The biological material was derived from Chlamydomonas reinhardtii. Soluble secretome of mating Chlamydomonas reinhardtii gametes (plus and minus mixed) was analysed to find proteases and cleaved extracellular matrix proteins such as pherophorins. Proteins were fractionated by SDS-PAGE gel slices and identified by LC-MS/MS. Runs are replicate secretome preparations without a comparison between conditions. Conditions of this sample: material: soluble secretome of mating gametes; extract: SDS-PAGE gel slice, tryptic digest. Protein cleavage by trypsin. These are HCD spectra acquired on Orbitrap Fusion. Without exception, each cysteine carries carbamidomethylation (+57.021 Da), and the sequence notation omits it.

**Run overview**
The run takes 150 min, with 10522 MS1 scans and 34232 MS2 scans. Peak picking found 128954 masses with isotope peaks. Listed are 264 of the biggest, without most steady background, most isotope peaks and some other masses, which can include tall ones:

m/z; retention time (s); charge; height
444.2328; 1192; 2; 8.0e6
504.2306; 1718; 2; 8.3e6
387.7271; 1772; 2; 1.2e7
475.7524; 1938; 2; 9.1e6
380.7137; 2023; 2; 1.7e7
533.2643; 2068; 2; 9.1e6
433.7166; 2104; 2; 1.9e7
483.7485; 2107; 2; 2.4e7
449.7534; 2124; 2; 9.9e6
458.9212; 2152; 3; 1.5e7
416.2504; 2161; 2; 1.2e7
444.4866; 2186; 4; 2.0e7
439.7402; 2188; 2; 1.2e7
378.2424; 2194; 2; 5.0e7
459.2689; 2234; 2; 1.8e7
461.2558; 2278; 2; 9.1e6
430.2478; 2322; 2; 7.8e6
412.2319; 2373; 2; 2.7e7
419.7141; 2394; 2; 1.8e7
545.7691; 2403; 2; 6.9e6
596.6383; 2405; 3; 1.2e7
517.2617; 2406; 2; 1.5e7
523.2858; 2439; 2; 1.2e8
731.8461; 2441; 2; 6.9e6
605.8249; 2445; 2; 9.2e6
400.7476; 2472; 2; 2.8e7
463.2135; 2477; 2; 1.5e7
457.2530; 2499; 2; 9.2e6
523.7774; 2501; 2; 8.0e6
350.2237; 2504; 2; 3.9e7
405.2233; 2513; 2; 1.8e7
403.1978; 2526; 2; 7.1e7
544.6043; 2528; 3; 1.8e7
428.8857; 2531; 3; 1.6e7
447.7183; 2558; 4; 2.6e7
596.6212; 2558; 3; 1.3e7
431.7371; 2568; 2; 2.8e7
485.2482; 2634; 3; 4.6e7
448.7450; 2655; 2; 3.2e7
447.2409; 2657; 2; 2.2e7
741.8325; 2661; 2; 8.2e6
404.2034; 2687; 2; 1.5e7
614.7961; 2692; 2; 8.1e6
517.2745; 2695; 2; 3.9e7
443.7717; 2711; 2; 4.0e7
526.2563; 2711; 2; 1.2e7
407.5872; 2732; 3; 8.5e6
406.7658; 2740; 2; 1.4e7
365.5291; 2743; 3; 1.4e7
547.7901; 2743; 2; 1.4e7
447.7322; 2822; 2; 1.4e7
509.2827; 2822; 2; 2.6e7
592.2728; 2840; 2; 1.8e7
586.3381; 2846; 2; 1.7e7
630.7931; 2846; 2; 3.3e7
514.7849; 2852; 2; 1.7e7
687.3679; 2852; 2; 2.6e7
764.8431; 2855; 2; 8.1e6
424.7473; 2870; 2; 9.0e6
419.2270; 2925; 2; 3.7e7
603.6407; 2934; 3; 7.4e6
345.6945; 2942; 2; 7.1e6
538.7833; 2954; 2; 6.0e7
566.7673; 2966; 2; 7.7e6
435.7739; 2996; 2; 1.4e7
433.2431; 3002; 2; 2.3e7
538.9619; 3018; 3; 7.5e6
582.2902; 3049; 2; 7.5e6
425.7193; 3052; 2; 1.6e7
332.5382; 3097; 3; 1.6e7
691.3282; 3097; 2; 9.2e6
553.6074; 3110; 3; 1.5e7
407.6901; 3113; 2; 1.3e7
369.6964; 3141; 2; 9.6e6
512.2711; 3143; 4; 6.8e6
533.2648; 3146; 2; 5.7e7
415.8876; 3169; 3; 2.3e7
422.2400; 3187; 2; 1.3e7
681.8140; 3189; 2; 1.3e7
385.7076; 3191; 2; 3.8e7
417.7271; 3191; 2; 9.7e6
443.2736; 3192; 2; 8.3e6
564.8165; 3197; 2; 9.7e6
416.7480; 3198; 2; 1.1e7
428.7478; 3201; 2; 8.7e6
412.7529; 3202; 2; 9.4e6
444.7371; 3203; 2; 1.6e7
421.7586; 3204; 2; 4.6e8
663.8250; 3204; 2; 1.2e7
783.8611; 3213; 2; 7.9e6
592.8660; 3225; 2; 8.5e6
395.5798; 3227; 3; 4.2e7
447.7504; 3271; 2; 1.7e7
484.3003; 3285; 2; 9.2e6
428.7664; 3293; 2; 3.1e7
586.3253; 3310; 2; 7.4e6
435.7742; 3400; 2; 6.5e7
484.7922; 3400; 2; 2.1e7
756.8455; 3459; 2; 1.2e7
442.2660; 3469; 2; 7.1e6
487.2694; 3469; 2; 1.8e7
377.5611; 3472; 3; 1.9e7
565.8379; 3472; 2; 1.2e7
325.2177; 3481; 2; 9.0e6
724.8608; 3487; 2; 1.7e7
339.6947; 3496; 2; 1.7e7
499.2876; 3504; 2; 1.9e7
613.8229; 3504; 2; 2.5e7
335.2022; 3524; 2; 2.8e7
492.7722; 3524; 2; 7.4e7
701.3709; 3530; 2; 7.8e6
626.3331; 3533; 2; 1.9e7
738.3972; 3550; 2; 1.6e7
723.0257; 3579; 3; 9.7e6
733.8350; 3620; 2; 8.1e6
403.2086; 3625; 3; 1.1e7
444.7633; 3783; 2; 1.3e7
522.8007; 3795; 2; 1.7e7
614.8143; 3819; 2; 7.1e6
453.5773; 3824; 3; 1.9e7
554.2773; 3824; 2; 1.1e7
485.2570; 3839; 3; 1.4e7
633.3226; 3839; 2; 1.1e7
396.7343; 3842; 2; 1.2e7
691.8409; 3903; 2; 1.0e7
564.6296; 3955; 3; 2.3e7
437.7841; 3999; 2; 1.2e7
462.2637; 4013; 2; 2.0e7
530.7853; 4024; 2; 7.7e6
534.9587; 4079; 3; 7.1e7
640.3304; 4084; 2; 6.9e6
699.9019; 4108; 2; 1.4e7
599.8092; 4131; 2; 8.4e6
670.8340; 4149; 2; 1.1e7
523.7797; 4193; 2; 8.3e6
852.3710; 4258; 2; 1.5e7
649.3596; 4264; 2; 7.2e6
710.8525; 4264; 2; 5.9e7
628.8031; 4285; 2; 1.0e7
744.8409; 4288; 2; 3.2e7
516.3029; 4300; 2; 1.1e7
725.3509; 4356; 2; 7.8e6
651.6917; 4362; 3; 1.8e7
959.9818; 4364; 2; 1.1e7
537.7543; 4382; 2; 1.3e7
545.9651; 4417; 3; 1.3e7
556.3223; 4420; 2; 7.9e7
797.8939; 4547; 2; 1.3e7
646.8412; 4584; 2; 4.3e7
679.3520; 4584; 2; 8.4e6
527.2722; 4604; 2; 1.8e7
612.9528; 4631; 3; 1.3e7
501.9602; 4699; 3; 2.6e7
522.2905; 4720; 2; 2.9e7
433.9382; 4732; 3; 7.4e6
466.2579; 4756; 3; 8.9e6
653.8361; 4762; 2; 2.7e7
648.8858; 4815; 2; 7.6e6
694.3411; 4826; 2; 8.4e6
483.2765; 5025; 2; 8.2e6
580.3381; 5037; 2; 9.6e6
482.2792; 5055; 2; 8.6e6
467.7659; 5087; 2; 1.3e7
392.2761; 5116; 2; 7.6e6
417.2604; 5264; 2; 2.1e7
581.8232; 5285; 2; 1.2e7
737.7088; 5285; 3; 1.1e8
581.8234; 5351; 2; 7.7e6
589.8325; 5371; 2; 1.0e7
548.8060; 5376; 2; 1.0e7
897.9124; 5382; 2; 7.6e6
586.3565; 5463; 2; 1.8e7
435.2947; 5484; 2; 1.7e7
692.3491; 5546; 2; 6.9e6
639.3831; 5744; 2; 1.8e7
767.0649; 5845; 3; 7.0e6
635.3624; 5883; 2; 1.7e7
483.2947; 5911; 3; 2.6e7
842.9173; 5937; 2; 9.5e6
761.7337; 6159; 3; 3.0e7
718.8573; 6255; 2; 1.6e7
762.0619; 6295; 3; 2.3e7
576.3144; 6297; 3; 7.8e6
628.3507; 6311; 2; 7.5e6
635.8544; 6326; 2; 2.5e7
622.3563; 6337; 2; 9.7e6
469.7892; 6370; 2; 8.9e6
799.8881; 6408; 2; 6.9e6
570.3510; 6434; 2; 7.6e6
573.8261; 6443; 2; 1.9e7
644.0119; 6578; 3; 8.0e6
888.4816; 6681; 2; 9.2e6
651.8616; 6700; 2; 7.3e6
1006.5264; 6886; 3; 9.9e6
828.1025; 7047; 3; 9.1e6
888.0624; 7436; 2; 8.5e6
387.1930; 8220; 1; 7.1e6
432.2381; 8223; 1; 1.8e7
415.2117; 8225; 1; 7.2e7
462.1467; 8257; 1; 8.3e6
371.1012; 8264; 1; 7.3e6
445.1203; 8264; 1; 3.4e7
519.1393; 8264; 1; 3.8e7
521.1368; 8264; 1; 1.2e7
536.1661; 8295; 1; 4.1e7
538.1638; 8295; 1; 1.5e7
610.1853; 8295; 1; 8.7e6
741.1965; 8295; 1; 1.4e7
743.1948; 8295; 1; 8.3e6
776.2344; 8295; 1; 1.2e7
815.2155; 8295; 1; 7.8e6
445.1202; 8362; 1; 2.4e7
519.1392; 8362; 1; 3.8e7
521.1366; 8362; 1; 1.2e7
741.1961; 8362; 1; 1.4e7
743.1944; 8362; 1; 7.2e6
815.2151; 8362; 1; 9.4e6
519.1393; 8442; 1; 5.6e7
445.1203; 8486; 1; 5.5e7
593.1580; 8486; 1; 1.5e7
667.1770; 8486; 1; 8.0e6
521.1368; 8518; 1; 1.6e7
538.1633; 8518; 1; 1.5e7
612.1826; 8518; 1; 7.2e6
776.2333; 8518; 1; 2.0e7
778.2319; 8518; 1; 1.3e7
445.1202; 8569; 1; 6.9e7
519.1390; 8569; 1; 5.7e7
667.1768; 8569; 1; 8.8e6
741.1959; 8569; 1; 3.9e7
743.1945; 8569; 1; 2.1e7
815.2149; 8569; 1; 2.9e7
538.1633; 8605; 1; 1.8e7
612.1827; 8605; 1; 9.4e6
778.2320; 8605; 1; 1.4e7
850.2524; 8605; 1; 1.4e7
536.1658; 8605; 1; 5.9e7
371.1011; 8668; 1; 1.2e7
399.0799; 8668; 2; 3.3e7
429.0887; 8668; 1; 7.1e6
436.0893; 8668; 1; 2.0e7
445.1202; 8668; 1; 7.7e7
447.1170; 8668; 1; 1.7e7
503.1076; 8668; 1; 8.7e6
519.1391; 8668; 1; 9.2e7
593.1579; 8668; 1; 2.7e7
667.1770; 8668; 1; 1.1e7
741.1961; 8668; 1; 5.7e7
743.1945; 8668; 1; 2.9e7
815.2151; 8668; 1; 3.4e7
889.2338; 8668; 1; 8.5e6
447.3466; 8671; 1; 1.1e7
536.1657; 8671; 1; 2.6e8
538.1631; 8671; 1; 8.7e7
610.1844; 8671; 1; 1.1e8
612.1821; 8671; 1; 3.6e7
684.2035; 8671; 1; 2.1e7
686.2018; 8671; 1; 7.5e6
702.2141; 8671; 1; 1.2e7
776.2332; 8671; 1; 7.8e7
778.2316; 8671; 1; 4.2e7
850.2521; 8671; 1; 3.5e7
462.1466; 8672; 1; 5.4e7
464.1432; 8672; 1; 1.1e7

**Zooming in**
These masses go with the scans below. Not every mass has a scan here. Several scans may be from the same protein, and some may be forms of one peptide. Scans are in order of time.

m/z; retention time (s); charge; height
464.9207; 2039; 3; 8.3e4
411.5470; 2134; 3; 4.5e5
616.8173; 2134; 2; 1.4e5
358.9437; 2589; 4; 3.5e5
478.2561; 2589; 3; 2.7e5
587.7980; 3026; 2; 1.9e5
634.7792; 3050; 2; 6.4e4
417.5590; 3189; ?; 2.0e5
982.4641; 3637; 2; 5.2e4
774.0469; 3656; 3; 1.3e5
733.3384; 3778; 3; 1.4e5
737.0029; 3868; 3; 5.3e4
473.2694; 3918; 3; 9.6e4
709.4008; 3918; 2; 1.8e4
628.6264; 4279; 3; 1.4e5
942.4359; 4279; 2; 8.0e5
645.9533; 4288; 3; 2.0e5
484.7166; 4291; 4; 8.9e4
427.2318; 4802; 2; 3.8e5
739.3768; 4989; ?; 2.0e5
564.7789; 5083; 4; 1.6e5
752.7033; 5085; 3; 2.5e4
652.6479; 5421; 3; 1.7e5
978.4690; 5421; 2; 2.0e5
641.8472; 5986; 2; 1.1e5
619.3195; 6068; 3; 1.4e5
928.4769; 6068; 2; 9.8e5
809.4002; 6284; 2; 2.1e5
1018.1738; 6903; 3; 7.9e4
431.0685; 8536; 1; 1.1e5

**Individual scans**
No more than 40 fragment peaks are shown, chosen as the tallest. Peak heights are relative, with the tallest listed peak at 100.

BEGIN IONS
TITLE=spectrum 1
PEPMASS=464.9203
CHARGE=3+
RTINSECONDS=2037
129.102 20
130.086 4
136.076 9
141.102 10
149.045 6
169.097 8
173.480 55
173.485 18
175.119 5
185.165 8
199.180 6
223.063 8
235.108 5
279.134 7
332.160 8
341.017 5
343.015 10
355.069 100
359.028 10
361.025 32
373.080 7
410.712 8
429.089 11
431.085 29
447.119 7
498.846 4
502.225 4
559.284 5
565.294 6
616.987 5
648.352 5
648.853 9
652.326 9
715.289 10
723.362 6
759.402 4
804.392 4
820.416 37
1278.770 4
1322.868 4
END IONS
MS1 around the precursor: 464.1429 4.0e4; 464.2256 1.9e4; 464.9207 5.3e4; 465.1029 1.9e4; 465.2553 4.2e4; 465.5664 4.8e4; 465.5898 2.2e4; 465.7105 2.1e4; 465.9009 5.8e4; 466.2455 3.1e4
Top hit: PAYLKPASTTSTR [99%]
Source protein: Uncharacterized protein (CHLRE_08g368850v5, A8J460)
Peak annotations: y1 +R (175.119), y5 (565.294), y6 +S (652.326), y7 +A (723.362), y8 +P (820.416), y8(2+) (410.712), y12(2+) (648.352), b2 +PA (169.097), b3 +Y (332.160), a2 (141.102), immonium Y (136.076)

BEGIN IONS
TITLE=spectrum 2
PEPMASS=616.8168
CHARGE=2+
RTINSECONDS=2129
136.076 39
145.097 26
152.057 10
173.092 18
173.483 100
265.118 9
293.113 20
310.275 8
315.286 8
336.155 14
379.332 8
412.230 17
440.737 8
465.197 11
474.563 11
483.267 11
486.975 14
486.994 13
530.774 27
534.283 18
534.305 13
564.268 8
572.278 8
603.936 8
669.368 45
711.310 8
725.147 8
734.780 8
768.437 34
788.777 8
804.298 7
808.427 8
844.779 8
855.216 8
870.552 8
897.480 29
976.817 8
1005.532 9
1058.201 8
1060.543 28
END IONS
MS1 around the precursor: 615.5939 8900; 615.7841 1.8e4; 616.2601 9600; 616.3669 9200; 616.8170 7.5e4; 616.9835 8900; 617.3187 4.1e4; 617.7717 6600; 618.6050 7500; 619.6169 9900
Top hit: TAYEVSVAHGAK [99%]
Source protein: 4-hydroxyphenylpyruvate dioxygenase (hppd1, C0M659)
Peak annotations: y4 (412.230), y5 +A (483.267), y7 +SV (669.368), y8 +V (768.437), y9 +E (897.480), y10 +Y (1060.543), y10(2+) (530.774), b2 +TA (173.092), b3 +Y (336.155), b4 +E (465.197), b5 +V (564.268), a2 (145.097), internal YE-CO (265.118), internal YE (293.113), immonium Y (136.076)

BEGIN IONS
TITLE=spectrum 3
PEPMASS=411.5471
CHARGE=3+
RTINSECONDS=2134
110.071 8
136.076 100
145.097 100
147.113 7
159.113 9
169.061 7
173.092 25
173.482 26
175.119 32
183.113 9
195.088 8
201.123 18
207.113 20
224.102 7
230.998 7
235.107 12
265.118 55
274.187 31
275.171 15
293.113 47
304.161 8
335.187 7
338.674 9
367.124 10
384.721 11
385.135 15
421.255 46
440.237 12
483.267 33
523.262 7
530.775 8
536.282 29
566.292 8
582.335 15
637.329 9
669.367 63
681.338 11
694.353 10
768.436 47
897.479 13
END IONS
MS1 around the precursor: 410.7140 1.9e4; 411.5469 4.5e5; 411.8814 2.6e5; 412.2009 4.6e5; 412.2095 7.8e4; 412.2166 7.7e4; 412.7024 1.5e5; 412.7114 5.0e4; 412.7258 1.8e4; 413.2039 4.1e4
Same neutral mass as scan 2, in a different charge state and at about the same time. Shared peaks include scan 2's b2, y5, y7, y8, y9 and y10(2+).
Top hit: TAYEVSVAHGAK [99%]
Source protein: 4-hydroxyphenylpyruvate dioxygenase (hppd1, C0M659)
Peak annotations: y1 +K (147.113), y3 +GA (275.171), y5 +AH (483.267), y6 +V (582.335), y7 +S (669.367), y7(2+) (335.187), y8 +V (768.436), y8(2+) (384.721), y9 +E (897.479), y10(2+) +Y (530.775), y11(2+) +A (566.292), b2 +TA (173.092), y2-NH3 (201.123), y9-H2O(2+) (440.237), a2 (145.097), internal HG (195.088), internal AY-CO (207.113), internal AY (235.107), internal YE-CO (265.118), internal YE (293.113), immonium H (110.071), immonium Y (136.076)
Apparently also in the isolation window: EGTDFVR, charge 2, m/z 412.20; its peaks: y1 (175.119), y2 (274.187), y3 (421.255), y4 (536.282), y5 (637.329), y6 (694.353)

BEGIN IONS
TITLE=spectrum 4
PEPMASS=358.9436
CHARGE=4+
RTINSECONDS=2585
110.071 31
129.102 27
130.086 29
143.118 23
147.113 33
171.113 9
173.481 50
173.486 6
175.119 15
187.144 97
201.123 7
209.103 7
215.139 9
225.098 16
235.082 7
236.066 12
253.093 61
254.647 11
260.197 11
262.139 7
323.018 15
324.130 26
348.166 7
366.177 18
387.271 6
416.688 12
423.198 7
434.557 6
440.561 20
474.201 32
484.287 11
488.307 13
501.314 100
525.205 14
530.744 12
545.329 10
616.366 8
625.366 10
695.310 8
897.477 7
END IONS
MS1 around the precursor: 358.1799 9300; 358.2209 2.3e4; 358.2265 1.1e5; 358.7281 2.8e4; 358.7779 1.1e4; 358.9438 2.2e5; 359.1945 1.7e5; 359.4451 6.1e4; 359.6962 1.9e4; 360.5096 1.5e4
Top hit: LDHAVGNTHDLIK [99%]
Source protein: 4-hydroxyphenylpyruvate dioxygenase (hppd1, C0M659)
Peak annotations: y1 +K (147.113), y2 +I (260.197), y3(2+) +L (187.144), y4 +D (488.307), y5 +H (625.366), y8 +GNT (897.477), y12(3+) (440.561), b3 +LDH (366.177), b10(2+) (530.744), y1-H2O (129.102), y1-NH3 (130.086), b3-H2O (348.166), a2 (201.123), internal DHA (324.130), internal DHAV (423.198), immonium H (110.071)

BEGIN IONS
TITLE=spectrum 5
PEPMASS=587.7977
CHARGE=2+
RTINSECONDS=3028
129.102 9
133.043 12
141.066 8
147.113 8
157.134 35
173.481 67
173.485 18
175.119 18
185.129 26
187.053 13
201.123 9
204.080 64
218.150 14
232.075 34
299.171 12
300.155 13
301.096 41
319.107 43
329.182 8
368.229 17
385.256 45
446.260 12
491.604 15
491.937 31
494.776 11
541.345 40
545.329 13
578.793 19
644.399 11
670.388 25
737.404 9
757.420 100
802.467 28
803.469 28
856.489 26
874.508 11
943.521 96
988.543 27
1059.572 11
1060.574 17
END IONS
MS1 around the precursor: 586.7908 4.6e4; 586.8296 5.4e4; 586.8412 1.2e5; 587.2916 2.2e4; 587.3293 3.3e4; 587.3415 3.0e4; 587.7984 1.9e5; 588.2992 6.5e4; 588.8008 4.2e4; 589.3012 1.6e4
Top hit: CASVSEGVPLR [99%]
Source protein: 4-hydroxyphenylpyruvate dioxygenase (hppd1, C0M659)
Peak annotations: y1 +R (175.119), y3 +PL (385.256), y5 +GV (541.345), y6 +E (670.388), y7 +S (757.420), y8 +V (856.489), y9 +S (943.521), b2 +CA (232.075), b3 +S (319.107), y3-NH3 (368.229), b3-H2O (301.096), a1 (133.043), a2 (204.080), prec-H2O(2+) (578.793)
Apparently also in the isolation window: IANAGTVVVEAK, charge 2, m/z 586.34; its peaks: y1 (147.113), b2 (185.129), y2 (218.150), b3 (299.171), y4 (446.260), y5 (545.329), y6 (644.399), y8 (802.467)

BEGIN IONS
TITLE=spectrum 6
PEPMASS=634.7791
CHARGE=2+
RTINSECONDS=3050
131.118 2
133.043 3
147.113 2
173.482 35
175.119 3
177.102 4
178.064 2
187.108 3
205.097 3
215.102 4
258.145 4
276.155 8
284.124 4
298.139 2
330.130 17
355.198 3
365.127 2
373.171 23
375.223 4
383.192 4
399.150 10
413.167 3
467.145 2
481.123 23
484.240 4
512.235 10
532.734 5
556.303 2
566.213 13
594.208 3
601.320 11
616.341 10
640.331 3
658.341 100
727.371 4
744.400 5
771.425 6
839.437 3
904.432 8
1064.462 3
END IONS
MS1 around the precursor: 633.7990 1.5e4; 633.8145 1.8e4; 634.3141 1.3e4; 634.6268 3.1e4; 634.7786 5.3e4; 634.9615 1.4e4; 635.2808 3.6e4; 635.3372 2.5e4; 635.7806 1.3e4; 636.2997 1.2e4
Top hit: GFCCQGGDIVR [90%]
Source protein: Peptidyl-prolyl cis-trans isomerase (CHLRE_14g619300v5, A0A2K3CXU9)
Peak annotations: y1 +R (175.119), y6 (616.341), y7 +Q (744.400), y8 +C (904.432), y9 +C (1064.462), y9(2+) (532.734), b2 +GF (205.097), b3 +C (365.127), y7-NH3 (727.371), a2 (177.102), immonium C(cam) (133.043)

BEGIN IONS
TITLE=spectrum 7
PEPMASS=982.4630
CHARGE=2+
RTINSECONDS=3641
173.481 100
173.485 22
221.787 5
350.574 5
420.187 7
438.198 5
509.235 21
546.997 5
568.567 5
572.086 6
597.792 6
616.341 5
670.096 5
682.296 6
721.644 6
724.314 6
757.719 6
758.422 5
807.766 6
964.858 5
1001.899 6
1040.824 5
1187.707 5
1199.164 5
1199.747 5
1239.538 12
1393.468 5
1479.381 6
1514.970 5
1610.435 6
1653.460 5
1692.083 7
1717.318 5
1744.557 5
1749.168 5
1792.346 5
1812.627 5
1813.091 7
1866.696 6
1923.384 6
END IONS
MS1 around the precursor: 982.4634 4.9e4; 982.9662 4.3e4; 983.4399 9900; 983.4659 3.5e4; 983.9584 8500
Top hit: EPATGAVVGTEQAAGCGGFGK [60%]
Source protein: 4-hydroxyphenylpyruvate dioxygenase (hppd1, C0M659), if the peptide is right
Peak annotations: y7 (682.296), y13 (1239.538), b5-H2O (438.198), b6-H2O (509.235)

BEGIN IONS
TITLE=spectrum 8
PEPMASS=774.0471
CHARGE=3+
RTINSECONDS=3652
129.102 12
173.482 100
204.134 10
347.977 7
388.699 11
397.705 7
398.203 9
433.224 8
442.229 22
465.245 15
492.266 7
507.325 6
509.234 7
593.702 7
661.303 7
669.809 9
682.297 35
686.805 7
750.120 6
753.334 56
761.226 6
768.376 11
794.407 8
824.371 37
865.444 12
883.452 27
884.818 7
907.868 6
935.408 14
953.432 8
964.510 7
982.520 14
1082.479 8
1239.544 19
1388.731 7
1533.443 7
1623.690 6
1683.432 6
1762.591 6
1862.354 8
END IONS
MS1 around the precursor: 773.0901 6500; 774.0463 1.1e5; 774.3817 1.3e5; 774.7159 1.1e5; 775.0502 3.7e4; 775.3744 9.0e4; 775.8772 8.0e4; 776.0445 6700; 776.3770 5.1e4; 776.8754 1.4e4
Top hit: EVKEPATGAVVGTEQAAGCGGFGK [90%]
Source protein: 4-hydroxyphenylpyruvate dioxygenase (hppd1, C0M659)
Peak annotations: y2 +GK (204.134), y5 +GGF (465.245), y7 +GC (682.297), y8 +A (753.334), y9 +A (824.371), y13 (1239.544), y14(2+) +V (669.809), b9 (883.452), b9(2+) (442.229), b10 +V (982.520), y1-H2O (129.102), y10-NH3 (935.408), b8-H2O (794.407), b8-H2O(2+) (397.705), b9-H2O (865.444), b9-H2O(2+) (433.224), b10-H2O (964.510), prec-NH3(3+) (768.376), internal PATGA (398.203)

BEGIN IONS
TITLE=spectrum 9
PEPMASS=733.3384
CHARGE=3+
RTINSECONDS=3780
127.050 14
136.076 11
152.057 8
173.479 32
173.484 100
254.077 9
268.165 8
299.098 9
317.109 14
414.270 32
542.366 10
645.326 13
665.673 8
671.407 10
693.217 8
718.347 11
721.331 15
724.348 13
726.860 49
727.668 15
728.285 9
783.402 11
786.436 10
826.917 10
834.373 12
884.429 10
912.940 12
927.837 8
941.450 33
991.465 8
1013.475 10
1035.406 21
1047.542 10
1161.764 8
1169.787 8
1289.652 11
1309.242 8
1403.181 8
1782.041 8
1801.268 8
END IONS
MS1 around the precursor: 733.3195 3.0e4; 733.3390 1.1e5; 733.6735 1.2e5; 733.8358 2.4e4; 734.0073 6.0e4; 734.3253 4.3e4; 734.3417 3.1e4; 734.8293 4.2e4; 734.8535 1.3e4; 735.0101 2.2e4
Top hit: GDGSGGDSIYGGQFNDEKPGLK [99%]
Source protein: Peptidyl-prolyl cis-trans isomerase (CHLRE_14g619300v5, A0A2K3CXU9)
Peak annotations: y4 (414.270), y5 +K (542.366), y6 +E (671.407), y7 +D (786.436), y9 +FN (1047.542), y12 +GGQ (1289.652), y12(2+) (645.326), y13(2+) +Y (726.860), y14(2+) +I (783.402), y15(2+) +S (826.917), y16(2+) +D (884.429), y17(2+) +G (912.940), y18(2+) +G (941.450), y20(2+) +GS (1013.475), b4 (317.109), y13-NH3(2+) (718.347), b4-H2O (299.098), b9-H2O (728.285), prec-NH3(3+) (727.668), internal PGL (268.165), immonium Y (136.076)

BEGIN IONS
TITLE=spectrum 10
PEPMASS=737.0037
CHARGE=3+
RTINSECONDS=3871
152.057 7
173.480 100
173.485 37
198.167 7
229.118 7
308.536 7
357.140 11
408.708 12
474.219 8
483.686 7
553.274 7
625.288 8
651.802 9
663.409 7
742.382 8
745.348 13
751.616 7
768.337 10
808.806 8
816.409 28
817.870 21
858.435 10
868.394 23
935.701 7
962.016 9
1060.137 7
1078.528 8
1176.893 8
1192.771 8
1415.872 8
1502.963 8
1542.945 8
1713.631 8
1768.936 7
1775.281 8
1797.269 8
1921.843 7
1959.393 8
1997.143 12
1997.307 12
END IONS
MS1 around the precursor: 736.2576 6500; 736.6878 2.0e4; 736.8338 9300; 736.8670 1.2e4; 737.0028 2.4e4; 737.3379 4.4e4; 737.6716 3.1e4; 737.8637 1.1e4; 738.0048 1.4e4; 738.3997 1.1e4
Top hit: TGSEVTVDM[Dioxidation]DANVLTDHSTGK [35%]
Source protein: 3-isopropylmalate dehydratase (LEU1Sp, A8HYG8), if the peptide is right
Peak annotations: y7 (745.348), y8 +L (858.435), y14(2+) (768.337), y15(2+) +V (817.870), y16(2+) +T (868.394), b5 (474.219), b4-H2O (357.140)

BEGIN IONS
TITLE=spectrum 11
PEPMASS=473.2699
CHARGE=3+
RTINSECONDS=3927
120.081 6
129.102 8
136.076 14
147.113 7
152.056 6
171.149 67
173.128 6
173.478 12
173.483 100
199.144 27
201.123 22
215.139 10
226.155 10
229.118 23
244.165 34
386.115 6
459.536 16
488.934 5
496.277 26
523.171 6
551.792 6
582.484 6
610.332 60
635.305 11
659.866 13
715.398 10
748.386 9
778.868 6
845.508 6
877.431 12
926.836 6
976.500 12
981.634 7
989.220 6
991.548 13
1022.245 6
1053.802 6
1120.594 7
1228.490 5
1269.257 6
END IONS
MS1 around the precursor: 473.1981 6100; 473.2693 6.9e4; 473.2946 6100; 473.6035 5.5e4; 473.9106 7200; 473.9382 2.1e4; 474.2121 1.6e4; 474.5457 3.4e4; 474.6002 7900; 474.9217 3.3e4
Top hit: VVVELYDKEVPK [99%]
Source protein: Peptidyl-prolyl cis-trans isomerase (CHLRE_14g619300v5, A0A2K3CXU9)
Peak annotations: y1 +K (147.113), y2 +P (244.165), y6 (715.398), y8 +LY (991.548), y8(2+) (496.277), y9 +E (1120.594), y10(2+) +V (610.332), y11(2+) +V (659.866), b2 +VV (199.144), y1-H2O (129.102), y2-H2O (226.155), y9-H2O(2+) (551.792), a2 (171.149), internal VE-CO (201.123), internal VE (229.118), immonium Y (136.076)

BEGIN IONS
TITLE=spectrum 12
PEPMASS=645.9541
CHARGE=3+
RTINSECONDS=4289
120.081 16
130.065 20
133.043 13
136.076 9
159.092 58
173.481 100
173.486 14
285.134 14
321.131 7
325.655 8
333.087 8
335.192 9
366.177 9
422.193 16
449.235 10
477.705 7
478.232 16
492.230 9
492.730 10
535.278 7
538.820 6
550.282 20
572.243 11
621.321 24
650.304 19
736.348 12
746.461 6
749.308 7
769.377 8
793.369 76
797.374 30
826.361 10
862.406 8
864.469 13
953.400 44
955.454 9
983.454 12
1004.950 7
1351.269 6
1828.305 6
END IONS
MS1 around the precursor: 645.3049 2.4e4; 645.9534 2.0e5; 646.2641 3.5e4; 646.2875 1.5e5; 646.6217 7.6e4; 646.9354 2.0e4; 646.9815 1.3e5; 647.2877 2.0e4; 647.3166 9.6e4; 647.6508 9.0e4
Top hit: FHHIDFWCGDATNTSK [99%]
Source protein: 4-hydroxyphenylpyruvate dioxygenase (hppd1, C0M659)
Peak annotations: y3 +TSK (335.192), y4 +N (449.235), y5 +T (550.282), y6 +A (621.321), y7 +D (736.348), y8 +G (793.369), y9 +C (953.400), y14(2+) (826.361), b2 +FH (285.134), b3 +H (422.193), b4 +I (535.278), b5 +D (650.304), b5(2+) (325.655), b6 +F (797.374), b7 +W (983.454), b7(2+) (492.230), b8(2+) +C (572.243), y3-H2O(2+) (159.092), a6 (769.377), a7 (955.454), internal CGD (333.087), internal HID (366.177), immonium F (120.081), immonium C(cam) (133.043), b7(2+) isotope (492.730)

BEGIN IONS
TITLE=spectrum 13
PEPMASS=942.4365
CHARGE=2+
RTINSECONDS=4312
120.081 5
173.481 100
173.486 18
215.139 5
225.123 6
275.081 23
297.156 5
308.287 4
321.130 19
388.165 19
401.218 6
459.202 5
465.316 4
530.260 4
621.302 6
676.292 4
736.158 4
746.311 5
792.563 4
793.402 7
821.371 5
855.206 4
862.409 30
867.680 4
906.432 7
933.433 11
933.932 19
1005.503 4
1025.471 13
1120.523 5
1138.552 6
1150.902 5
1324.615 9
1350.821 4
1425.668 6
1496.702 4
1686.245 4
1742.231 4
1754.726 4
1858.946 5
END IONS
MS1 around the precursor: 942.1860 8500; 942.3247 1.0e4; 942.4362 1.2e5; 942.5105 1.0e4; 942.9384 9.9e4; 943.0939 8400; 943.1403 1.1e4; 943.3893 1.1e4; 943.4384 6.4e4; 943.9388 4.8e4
Top hit: NCIATGELYPCETTVR [90%]
Source protein: 3-isopropylmalate dehydratase (LEU1Sp, A8HYG8)
Peak annotations: y7 (862.409), y8 +Y (1025.471), y9 +L (1138.552), y11 +GE (1324.615), y12 +T (1425.668), y13 +A (1496.702), b2 +NC (275.081), b3 +I (388.165), b4 +A (459.202), b7 +TGE (746.311), prec-H2O(2+) (933.433), prec-H2O(2+) isotope (933.932)

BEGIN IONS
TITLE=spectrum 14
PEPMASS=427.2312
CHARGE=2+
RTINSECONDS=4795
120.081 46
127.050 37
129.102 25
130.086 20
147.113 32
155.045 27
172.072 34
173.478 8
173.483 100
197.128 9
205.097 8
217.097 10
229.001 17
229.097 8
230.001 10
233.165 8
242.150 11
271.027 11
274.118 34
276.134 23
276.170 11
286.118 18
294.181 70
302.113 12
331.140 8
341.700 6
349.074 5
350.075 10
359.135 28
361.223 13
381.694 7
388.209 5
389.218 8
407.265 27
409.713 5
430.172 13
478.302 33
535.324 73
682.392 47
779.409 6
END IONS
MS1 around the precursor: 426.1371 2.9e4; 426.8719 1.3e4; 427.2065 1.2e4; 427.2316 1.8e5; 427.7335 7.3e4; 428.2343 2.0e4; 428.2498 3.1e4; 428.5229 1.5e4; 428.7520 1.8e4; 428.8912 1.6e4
Top hit: GNFGALFK [99%]
Source protein: 4-hydroxyphenylpyruvate dioxygenase (hppd1, C0M659)
Peak annotations: y1 +K (147.113), y2 +F (294.181), y3 +L (407.265), y4 +A (478.302), y5 +G (535.324), y6 +F (682.392), y6(2+) (341.700), b2 +GN (172.072), y1-H2O (129.102), y1-NH3 (130.086), y2-H2O (276.170), y7-NH3 (779.409), b2-NH3 (155.045), b3-NH3 (302.113), b4-NH3 (359.135), b5-NH3 (430.172), internal FG (205.097), internal GAL (242.150), internal FGA (276.134), internal FGAL (389.218), immonium F (120.081)

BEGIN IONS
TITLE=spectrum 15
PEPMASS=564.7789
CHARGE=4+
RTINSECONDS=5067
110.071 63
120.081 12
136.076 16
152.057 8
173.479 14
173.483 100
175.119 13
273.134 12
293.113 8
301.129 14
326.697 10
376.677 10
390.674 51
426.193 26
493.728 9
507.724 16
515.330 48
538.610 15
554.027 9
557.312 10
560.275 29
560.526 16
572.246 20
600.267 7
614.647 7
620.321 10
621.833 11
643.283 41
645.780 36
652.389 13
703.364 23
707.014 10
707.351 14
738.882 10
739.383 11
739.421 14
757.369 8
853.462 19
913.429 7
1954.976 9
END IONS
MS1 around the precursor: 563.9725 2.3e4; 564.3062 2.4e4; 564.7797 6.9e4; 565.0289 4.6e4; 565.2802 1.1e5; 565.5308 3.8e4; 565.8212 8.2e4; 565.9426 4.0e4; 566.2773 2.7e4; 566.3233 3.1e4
Top hit: HYNIDHAYEFINSHGLAVR [99%]
Source protein: 4-hydroxyphenylpyruvate dioxygenase (hppd1, C0M659)
Peak annotations: y1 +R (175.119), y5 (515.330), y6 +H (652.389), y6(2+) (326.697), y7 +S (739.421), y8 +N (853.462), y10(2+) +FI (557.312), y11(2+) +E (621.833), y12(2+) +Y (703.364), y13(2+) +A (738.882), y14(3+) +H (538.610), y16(3+) +ID (614.647), y18(3+) +YN (707.014), b2 +HY (301.129), b5 +NID (643.283), b6(2+) +H (390.674), b7(2+) +A (426.193), b8(2+) +Y (507.724), b9(2+) +E (572.246), b10(2+) +F (645.780), b15(3+) (600.267), a2 (273.134), prec-H2O(4+) (560.275), prec-NH3(4+) (560.526), internal YE (293.113), immonium H (110.071), immonium F (120.081), immonium Y (136.076), y18(3+) isotope (707.351), y13(2+) isotope (739.383)

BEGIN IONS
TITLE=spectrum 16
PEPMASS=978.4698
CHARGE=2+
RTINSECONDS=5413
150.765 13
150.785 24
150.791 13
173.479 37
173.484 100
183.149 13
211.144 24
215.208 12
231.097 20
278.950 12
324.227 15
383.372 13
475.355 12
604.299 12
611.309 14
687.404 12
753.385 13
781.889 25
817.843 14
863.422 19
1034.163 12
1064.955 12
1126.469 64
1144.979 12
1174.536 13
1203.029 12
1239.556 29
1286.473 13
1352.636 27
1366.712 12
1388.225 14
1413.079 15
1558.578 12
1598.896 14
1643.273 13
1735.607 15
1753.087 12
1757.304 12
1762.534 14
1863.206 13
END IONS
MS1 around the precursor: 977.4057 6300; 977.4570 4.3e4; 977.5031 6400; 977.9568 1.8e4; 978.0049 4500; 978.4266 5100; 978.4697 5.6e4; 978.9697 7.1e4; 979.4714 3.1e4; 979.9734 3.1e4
Top hit: TEYPIIIGGQNFGCGSSR [90%]
Source protein: 3-isopropylmalate dehydratase (LEU1Sp, A8HYG8)
Peak annotations: y11 (1126.469), y12 +I (1239.556), y13 +I (1352.636), y15(2+) +PI (781.889), y16(2+) +Y (863.422), b2 +TE (231.097), b5 +YPI (604.299), internal PII (324.227)

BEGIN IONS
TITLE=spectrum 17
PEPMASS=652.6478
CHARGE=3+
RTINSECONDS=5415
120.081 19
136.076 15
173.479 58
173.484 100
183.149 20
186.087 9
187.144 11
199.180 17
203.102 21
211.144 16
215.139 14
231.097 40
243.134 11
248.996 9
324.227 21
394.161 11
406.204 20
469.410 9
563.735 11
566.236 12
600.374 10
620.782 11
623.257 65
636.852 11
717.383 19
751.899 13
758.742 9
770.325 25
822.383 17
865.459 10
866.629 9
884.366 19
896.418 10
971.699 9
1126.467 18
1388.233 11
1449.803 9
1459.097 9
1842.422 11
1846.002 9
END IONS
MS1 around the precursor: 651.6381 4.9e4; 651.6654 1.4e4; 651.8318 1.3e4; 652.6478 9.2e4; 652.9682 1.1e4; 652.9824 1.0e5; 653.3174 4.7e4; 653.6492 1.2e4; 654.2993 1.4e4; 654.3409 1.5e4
Top hit: TEYPIIIGGQNFGCGSSR [99%]
Source protein: 3-isopropylmalate dehydratase (LEU1Sp, A8HYG8)
Peak annotations: y4 (406.204), y5 +C (566.236), y6 +G (623.257), y7 +F (770.325), y8 +N (884.366), y11 +GGQ (1126.467), y11(2+) (563.735), b2 +TE (231.097), b3 +Y (394.161), b6 +PII (717.383), a2 (203.102), internal PII (324.227), immonium F (120.081), immonium Y (136.076)

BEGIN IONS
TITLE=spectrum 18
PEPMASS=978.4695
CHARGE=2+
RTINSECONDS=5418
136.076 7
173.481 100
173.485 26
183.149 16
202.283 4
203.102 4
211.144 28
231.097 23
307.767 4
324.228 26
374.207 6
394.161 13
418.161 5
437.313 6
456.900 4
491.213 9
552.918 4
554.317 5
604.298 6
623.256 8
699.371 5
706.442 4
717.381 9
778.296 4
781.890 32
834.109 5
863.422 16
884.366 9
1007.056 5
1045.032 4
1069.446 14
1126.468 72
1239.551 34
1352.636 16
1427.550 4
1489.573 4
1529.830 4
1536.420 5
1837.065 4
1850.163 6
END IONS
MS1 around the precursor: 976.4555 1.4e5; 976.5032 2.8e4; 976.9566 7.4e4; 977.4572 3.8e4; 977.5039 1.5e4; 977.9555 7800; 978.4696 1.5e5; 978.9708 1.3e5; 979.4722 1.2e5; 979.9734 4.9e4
The same precursor as scan 16 and at about the same time. The peaks in common include scan 16's b2, b5, y11, y12, y13, y15(2+) and y16(2+).
Top hit: TEYPIIIGGQNFGCGSSR [99%]
Source protein: 3-isopropylmalate dehydratase (LEU1Sp, A8HYG8)
Peak annotations: y6 (623.256), y8 +NF (884.366), y10 +GQ (1069.446), y11 +G (1126.468), y12 +I (1239.551), y13 +I (1352.636), y15(2+) +PI (781.890), y16(2+) +Y (863.422), b2 +TE (231.097), b3 +Y (394.161), b4 +P (491.213), b5 +I (604.298), b6 +I (717.381), b6-H2O (699.371), a2 (203.102), internal PI-CO (183.149), internal PI (211.144), internal PII (324.228), internal YPI (374.207), internal PIII (437.313), immonium Y (136.076)

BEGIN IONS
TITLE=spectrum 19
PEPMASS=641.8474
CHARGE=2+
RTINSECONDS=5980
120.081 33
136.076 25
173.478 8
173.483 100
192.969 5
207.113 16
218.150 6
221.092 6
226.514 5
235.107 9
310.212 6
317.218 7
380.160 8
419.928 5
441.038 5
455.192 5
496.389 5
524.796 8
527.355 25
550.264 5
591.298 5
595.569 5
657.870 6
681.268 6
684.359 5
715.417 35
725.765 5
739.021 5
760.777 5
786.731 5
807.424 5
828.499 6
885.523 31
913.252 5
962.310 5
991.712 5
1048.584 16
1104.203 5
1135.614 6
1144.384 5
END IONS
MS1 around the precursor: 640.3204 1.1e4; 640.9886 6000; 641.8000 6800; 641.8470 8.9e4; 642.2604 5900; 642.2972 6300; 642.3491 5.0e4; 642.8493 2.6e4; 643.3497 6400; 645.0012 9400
Top hit: FSYGLGMPLVAK [99%]
Source protein: 4-hydroxyphenylpyruvate dioxygenase (hppd1, C0M659)
Peak annotations: y2 +AK (218.150), y3 +V (317.218), y5 +PL (527.355), y7 +GM (715.417), y8 +L (828.499), y9 +G (885.523), y10 +Y (1048.584), y10(2+) (524.796), y11 +S (1135.614), b2 +FS (235.107), b4 +YG (455.192), b3-H2O (380.160), b5-H2O (550.264), a2 (207.113), internal YG (221.092), internal PLV (310.212), immonium F (120.081), immonium Y (136.076)

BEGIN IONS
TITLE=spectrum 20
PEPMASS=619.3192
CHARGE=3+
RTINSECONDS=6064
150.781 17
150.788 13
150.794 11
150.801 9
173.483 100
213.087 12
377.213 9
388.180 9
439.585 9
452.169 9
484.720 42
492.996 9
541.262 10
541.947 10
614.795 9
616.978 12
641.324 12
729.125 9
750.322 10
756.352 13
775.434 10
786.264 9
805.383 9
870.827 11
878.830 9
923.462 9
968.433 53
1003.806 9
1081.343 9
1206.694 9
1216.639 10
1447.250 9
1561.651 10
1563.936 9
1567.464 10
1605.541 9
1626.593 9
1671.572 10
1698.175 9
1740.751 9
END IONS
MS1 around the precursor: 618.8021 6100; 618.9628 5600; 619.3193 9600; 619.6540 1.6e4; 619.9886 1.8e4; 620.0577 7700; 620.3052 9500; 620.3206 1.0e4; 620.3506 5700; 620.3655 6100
Top hit: LGSYALIGLPDDTYTTR [90%]
Source protein: 3-isopropylmalate dehydratase (LEU1Sp, A8HYG8)
Peak annotations: y3 +TTR (377.213), y5 +TY (641.324), y6 +D (756.352), y8 +PD (968.433), y8(2+) (484.720), y9(2+) +L (541.262), b8 (775.434)

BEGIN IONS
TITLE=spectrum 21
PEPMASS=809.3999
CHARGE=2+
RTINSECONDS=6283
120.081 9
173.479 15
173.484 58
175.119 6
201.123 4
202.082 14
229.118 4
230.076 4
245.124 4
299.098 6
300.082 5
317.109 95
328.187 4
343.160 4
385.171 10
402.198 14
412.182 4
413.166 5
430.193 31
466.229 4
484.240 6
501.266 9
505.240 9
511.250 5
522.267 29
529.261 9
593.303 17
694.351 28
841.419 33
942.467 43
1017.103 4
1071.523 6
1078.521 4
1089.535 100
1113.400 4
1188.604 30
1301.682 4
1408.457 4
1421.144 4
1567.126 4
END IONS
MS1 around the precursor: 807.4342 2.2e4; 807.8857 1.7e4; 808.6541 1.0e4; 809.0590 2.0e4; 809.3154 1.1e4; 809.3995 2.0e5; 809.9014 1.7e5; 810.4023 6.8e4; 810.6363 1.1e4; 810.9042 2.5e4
Top hit: SNDLVFTFTAPYSR [99%]
Source protein: 4-hydroxyphenylpyruvate dioxygenase (hppd1, C0M659)
Peak annotations: y1 +R (175.119), y4 +PYS (522.267), y5 +A (593.303), y6 +T (694.351), y7 +F (841.419), y8 +T (942.467), y9 +F (1089.535), y10 +V (1188.604), y11 +L (1301.682), b2 +SN (202.082), b3 +D (317.109), b4 +L (430.193), b5 +V (529.261), y2-NH3 (245.124), y4-NH3 (505.240), y9-H2O (1071.523), b3-H2O (299.098), b3-NH3 (300.082), b4-H2O (412.182), b4-NH3 (413.166), b5-H2O (511.250), b10-H2O (1078.521), a4 (402.198), a5 (501.266), internal DL-CO (201.123), internal DL (229.118), internal ND (230.076), internal DLV (328.187), internal NDL (343.160), immonium F (120.081)

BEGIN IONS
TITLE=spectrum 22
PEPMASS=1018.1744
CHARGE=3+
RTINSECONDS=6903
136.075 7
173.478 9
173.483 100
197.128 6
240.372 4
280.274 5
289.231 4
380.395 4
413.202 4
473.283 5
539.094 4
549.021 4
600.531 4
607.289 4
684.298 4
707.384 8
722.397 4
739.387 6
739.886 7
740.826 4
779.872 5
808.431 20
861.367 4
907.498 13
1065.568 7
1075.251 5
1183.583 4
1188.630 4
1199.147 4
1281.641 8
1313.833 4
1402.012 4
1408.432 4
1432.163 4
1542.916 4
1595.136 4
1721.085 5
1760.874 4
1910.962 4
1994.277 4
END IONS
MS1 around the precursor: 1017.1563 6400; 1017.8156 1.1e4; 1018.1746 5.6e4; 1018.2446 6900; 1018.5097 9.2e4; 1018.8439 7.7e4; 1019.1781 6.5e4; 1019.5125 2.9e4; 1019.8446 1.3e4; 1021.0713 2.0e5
Top hit: YVSGSFQGPFLAGYTPVTDSAVTSFGLQR [90%]
Source protein: 4-hydroxyphenylpyruvate dioxygenase (hppd1, C0M659)
Peak annotations: y4 (473.283), y6 +SF (707.384), y7 +T (808.431), y8 +V (907.498), y10 +SA (1065.568), y12 +TD (1281.641), y14(2+) +PV (739.387), b11 (1183.583), internal PVTD (413.202), immonium Y (136.075), y14(2+) isotope (739.886)

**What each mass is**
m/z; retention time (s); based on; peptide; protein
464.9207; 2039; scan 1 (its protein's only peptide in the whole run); PAYLKPASTTSTR; Uncharacterized protein (A8J460) (rests on one peptide)
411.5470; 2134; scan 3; TAYEVSVAHGAK; hppd1
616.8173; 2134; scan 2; TAYEVSVAHGAK; hppd1
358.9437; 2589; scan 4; LDHAVGNTHDLIK; hppd1
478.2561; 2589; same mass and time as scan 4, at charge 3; LDHAVGNTHDLIK; hppd1
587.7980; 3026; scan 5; CASVSEGVPLR; hppd1
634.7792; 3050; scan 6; GFCCQGGDIVR; Peptidyl-prolyl cis-trans isomerase (A0A2K3CXU9)
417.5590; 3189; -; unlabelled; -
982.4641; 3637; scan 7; EPATGAVVGTEQAAGCGGFGK (uncertain); hppd1, if the peptide is right
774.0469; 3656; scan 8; EVKEPATGAVVGTEQAAGCGGFGK; hppd1
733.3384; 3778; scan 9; GDGSGGDSIYGGQFNDEKPGLK; Peptidyl-prolyl cis-trans isomerase (A0A2K3CXU9)
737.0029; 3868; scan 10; TGSEVTVDM[Dioxidation]DANVLTDHSTGK (only a guess); LEU1Sp, if the peptide is right
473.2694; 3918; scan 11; VVVELYDKEVPK; Peptidyl-prolyl cis-trans isomerase (A0A2K3CXU9)
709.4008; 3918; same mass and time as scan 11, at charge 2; VVVELYDKEVPK; Peptidyl-prolyl cis-trans isomerase (A0A2K3CXU9)
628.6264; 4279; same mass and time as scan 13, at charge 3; NCIATGELYPCETTVR; LEU1Sp
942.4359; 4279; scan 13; NCIATGELYPCETTVR; LEU1Sp
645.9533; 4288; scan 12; FHHIDFWCGDATNTSK; hppd1
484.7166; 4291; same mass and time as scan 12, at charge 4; FHHIDFWCGDATNTSK; hppd1
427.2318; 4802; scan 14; GNFGALFK; hppd1
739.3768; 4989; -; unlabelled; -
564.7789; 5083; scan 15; HYNIDHAYEFINSHGLAVR; hppd1
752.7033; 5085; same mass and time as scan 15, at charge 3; HYNIDHAYEFINSHGLAVR; hppd1
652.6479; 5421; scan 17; TEYPIIIGGQNFGCGSSR; LEU1Sp
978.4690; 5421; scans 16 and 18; TEYPIIIGGQNFGCGSSR; LEU1Sp
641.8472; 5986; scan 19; FSYGLGMPLVAK; hppd1
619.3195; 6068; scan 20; LGSYALIGLPDDTYTTR; LEU1Sp
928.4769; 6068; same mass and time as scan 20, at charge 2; LGSYALIGLPDDTYTTR; LEU1Sp
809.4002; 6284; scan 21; SNDLVFTFTAPYSR; hppd1
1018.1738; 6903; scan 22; YVSGSFQGPFLAGYTPVTDSAVTSFGLQR; hppd1
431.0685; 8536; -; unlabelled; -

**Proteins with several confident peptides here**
- Scans 2, 3, 4, 5, 8, 12, 14, 15, 19, 21 and 22: 10 peptides of 4-hydroxyphenylpyruvate dioxygenase (hppd1, C0M659). These scans cover residues 38-53, 55-66, 83-96, 98-127, 138-149, 181-222 and 390-421 of its 432 residues. Scan 7 may belong here too.
- Scans 6, 9 and 11: 3 peptides of Peptidyl-prolyl cis-trans isomerase (CHLRE_14g619300v5, A0A2K3CXU9). These scans cover residues 31-42 and 78-110 of its 186 residues.
- Scans 13, 16, 17, 18 and 20: 3 peptides of 3-isopropylmalate dehydratase (LEU1Sp, A8HYG8). These scans cover residues 71-87, 96-113 and 140-155 of its 214 residues. Scan 10 may belong here too.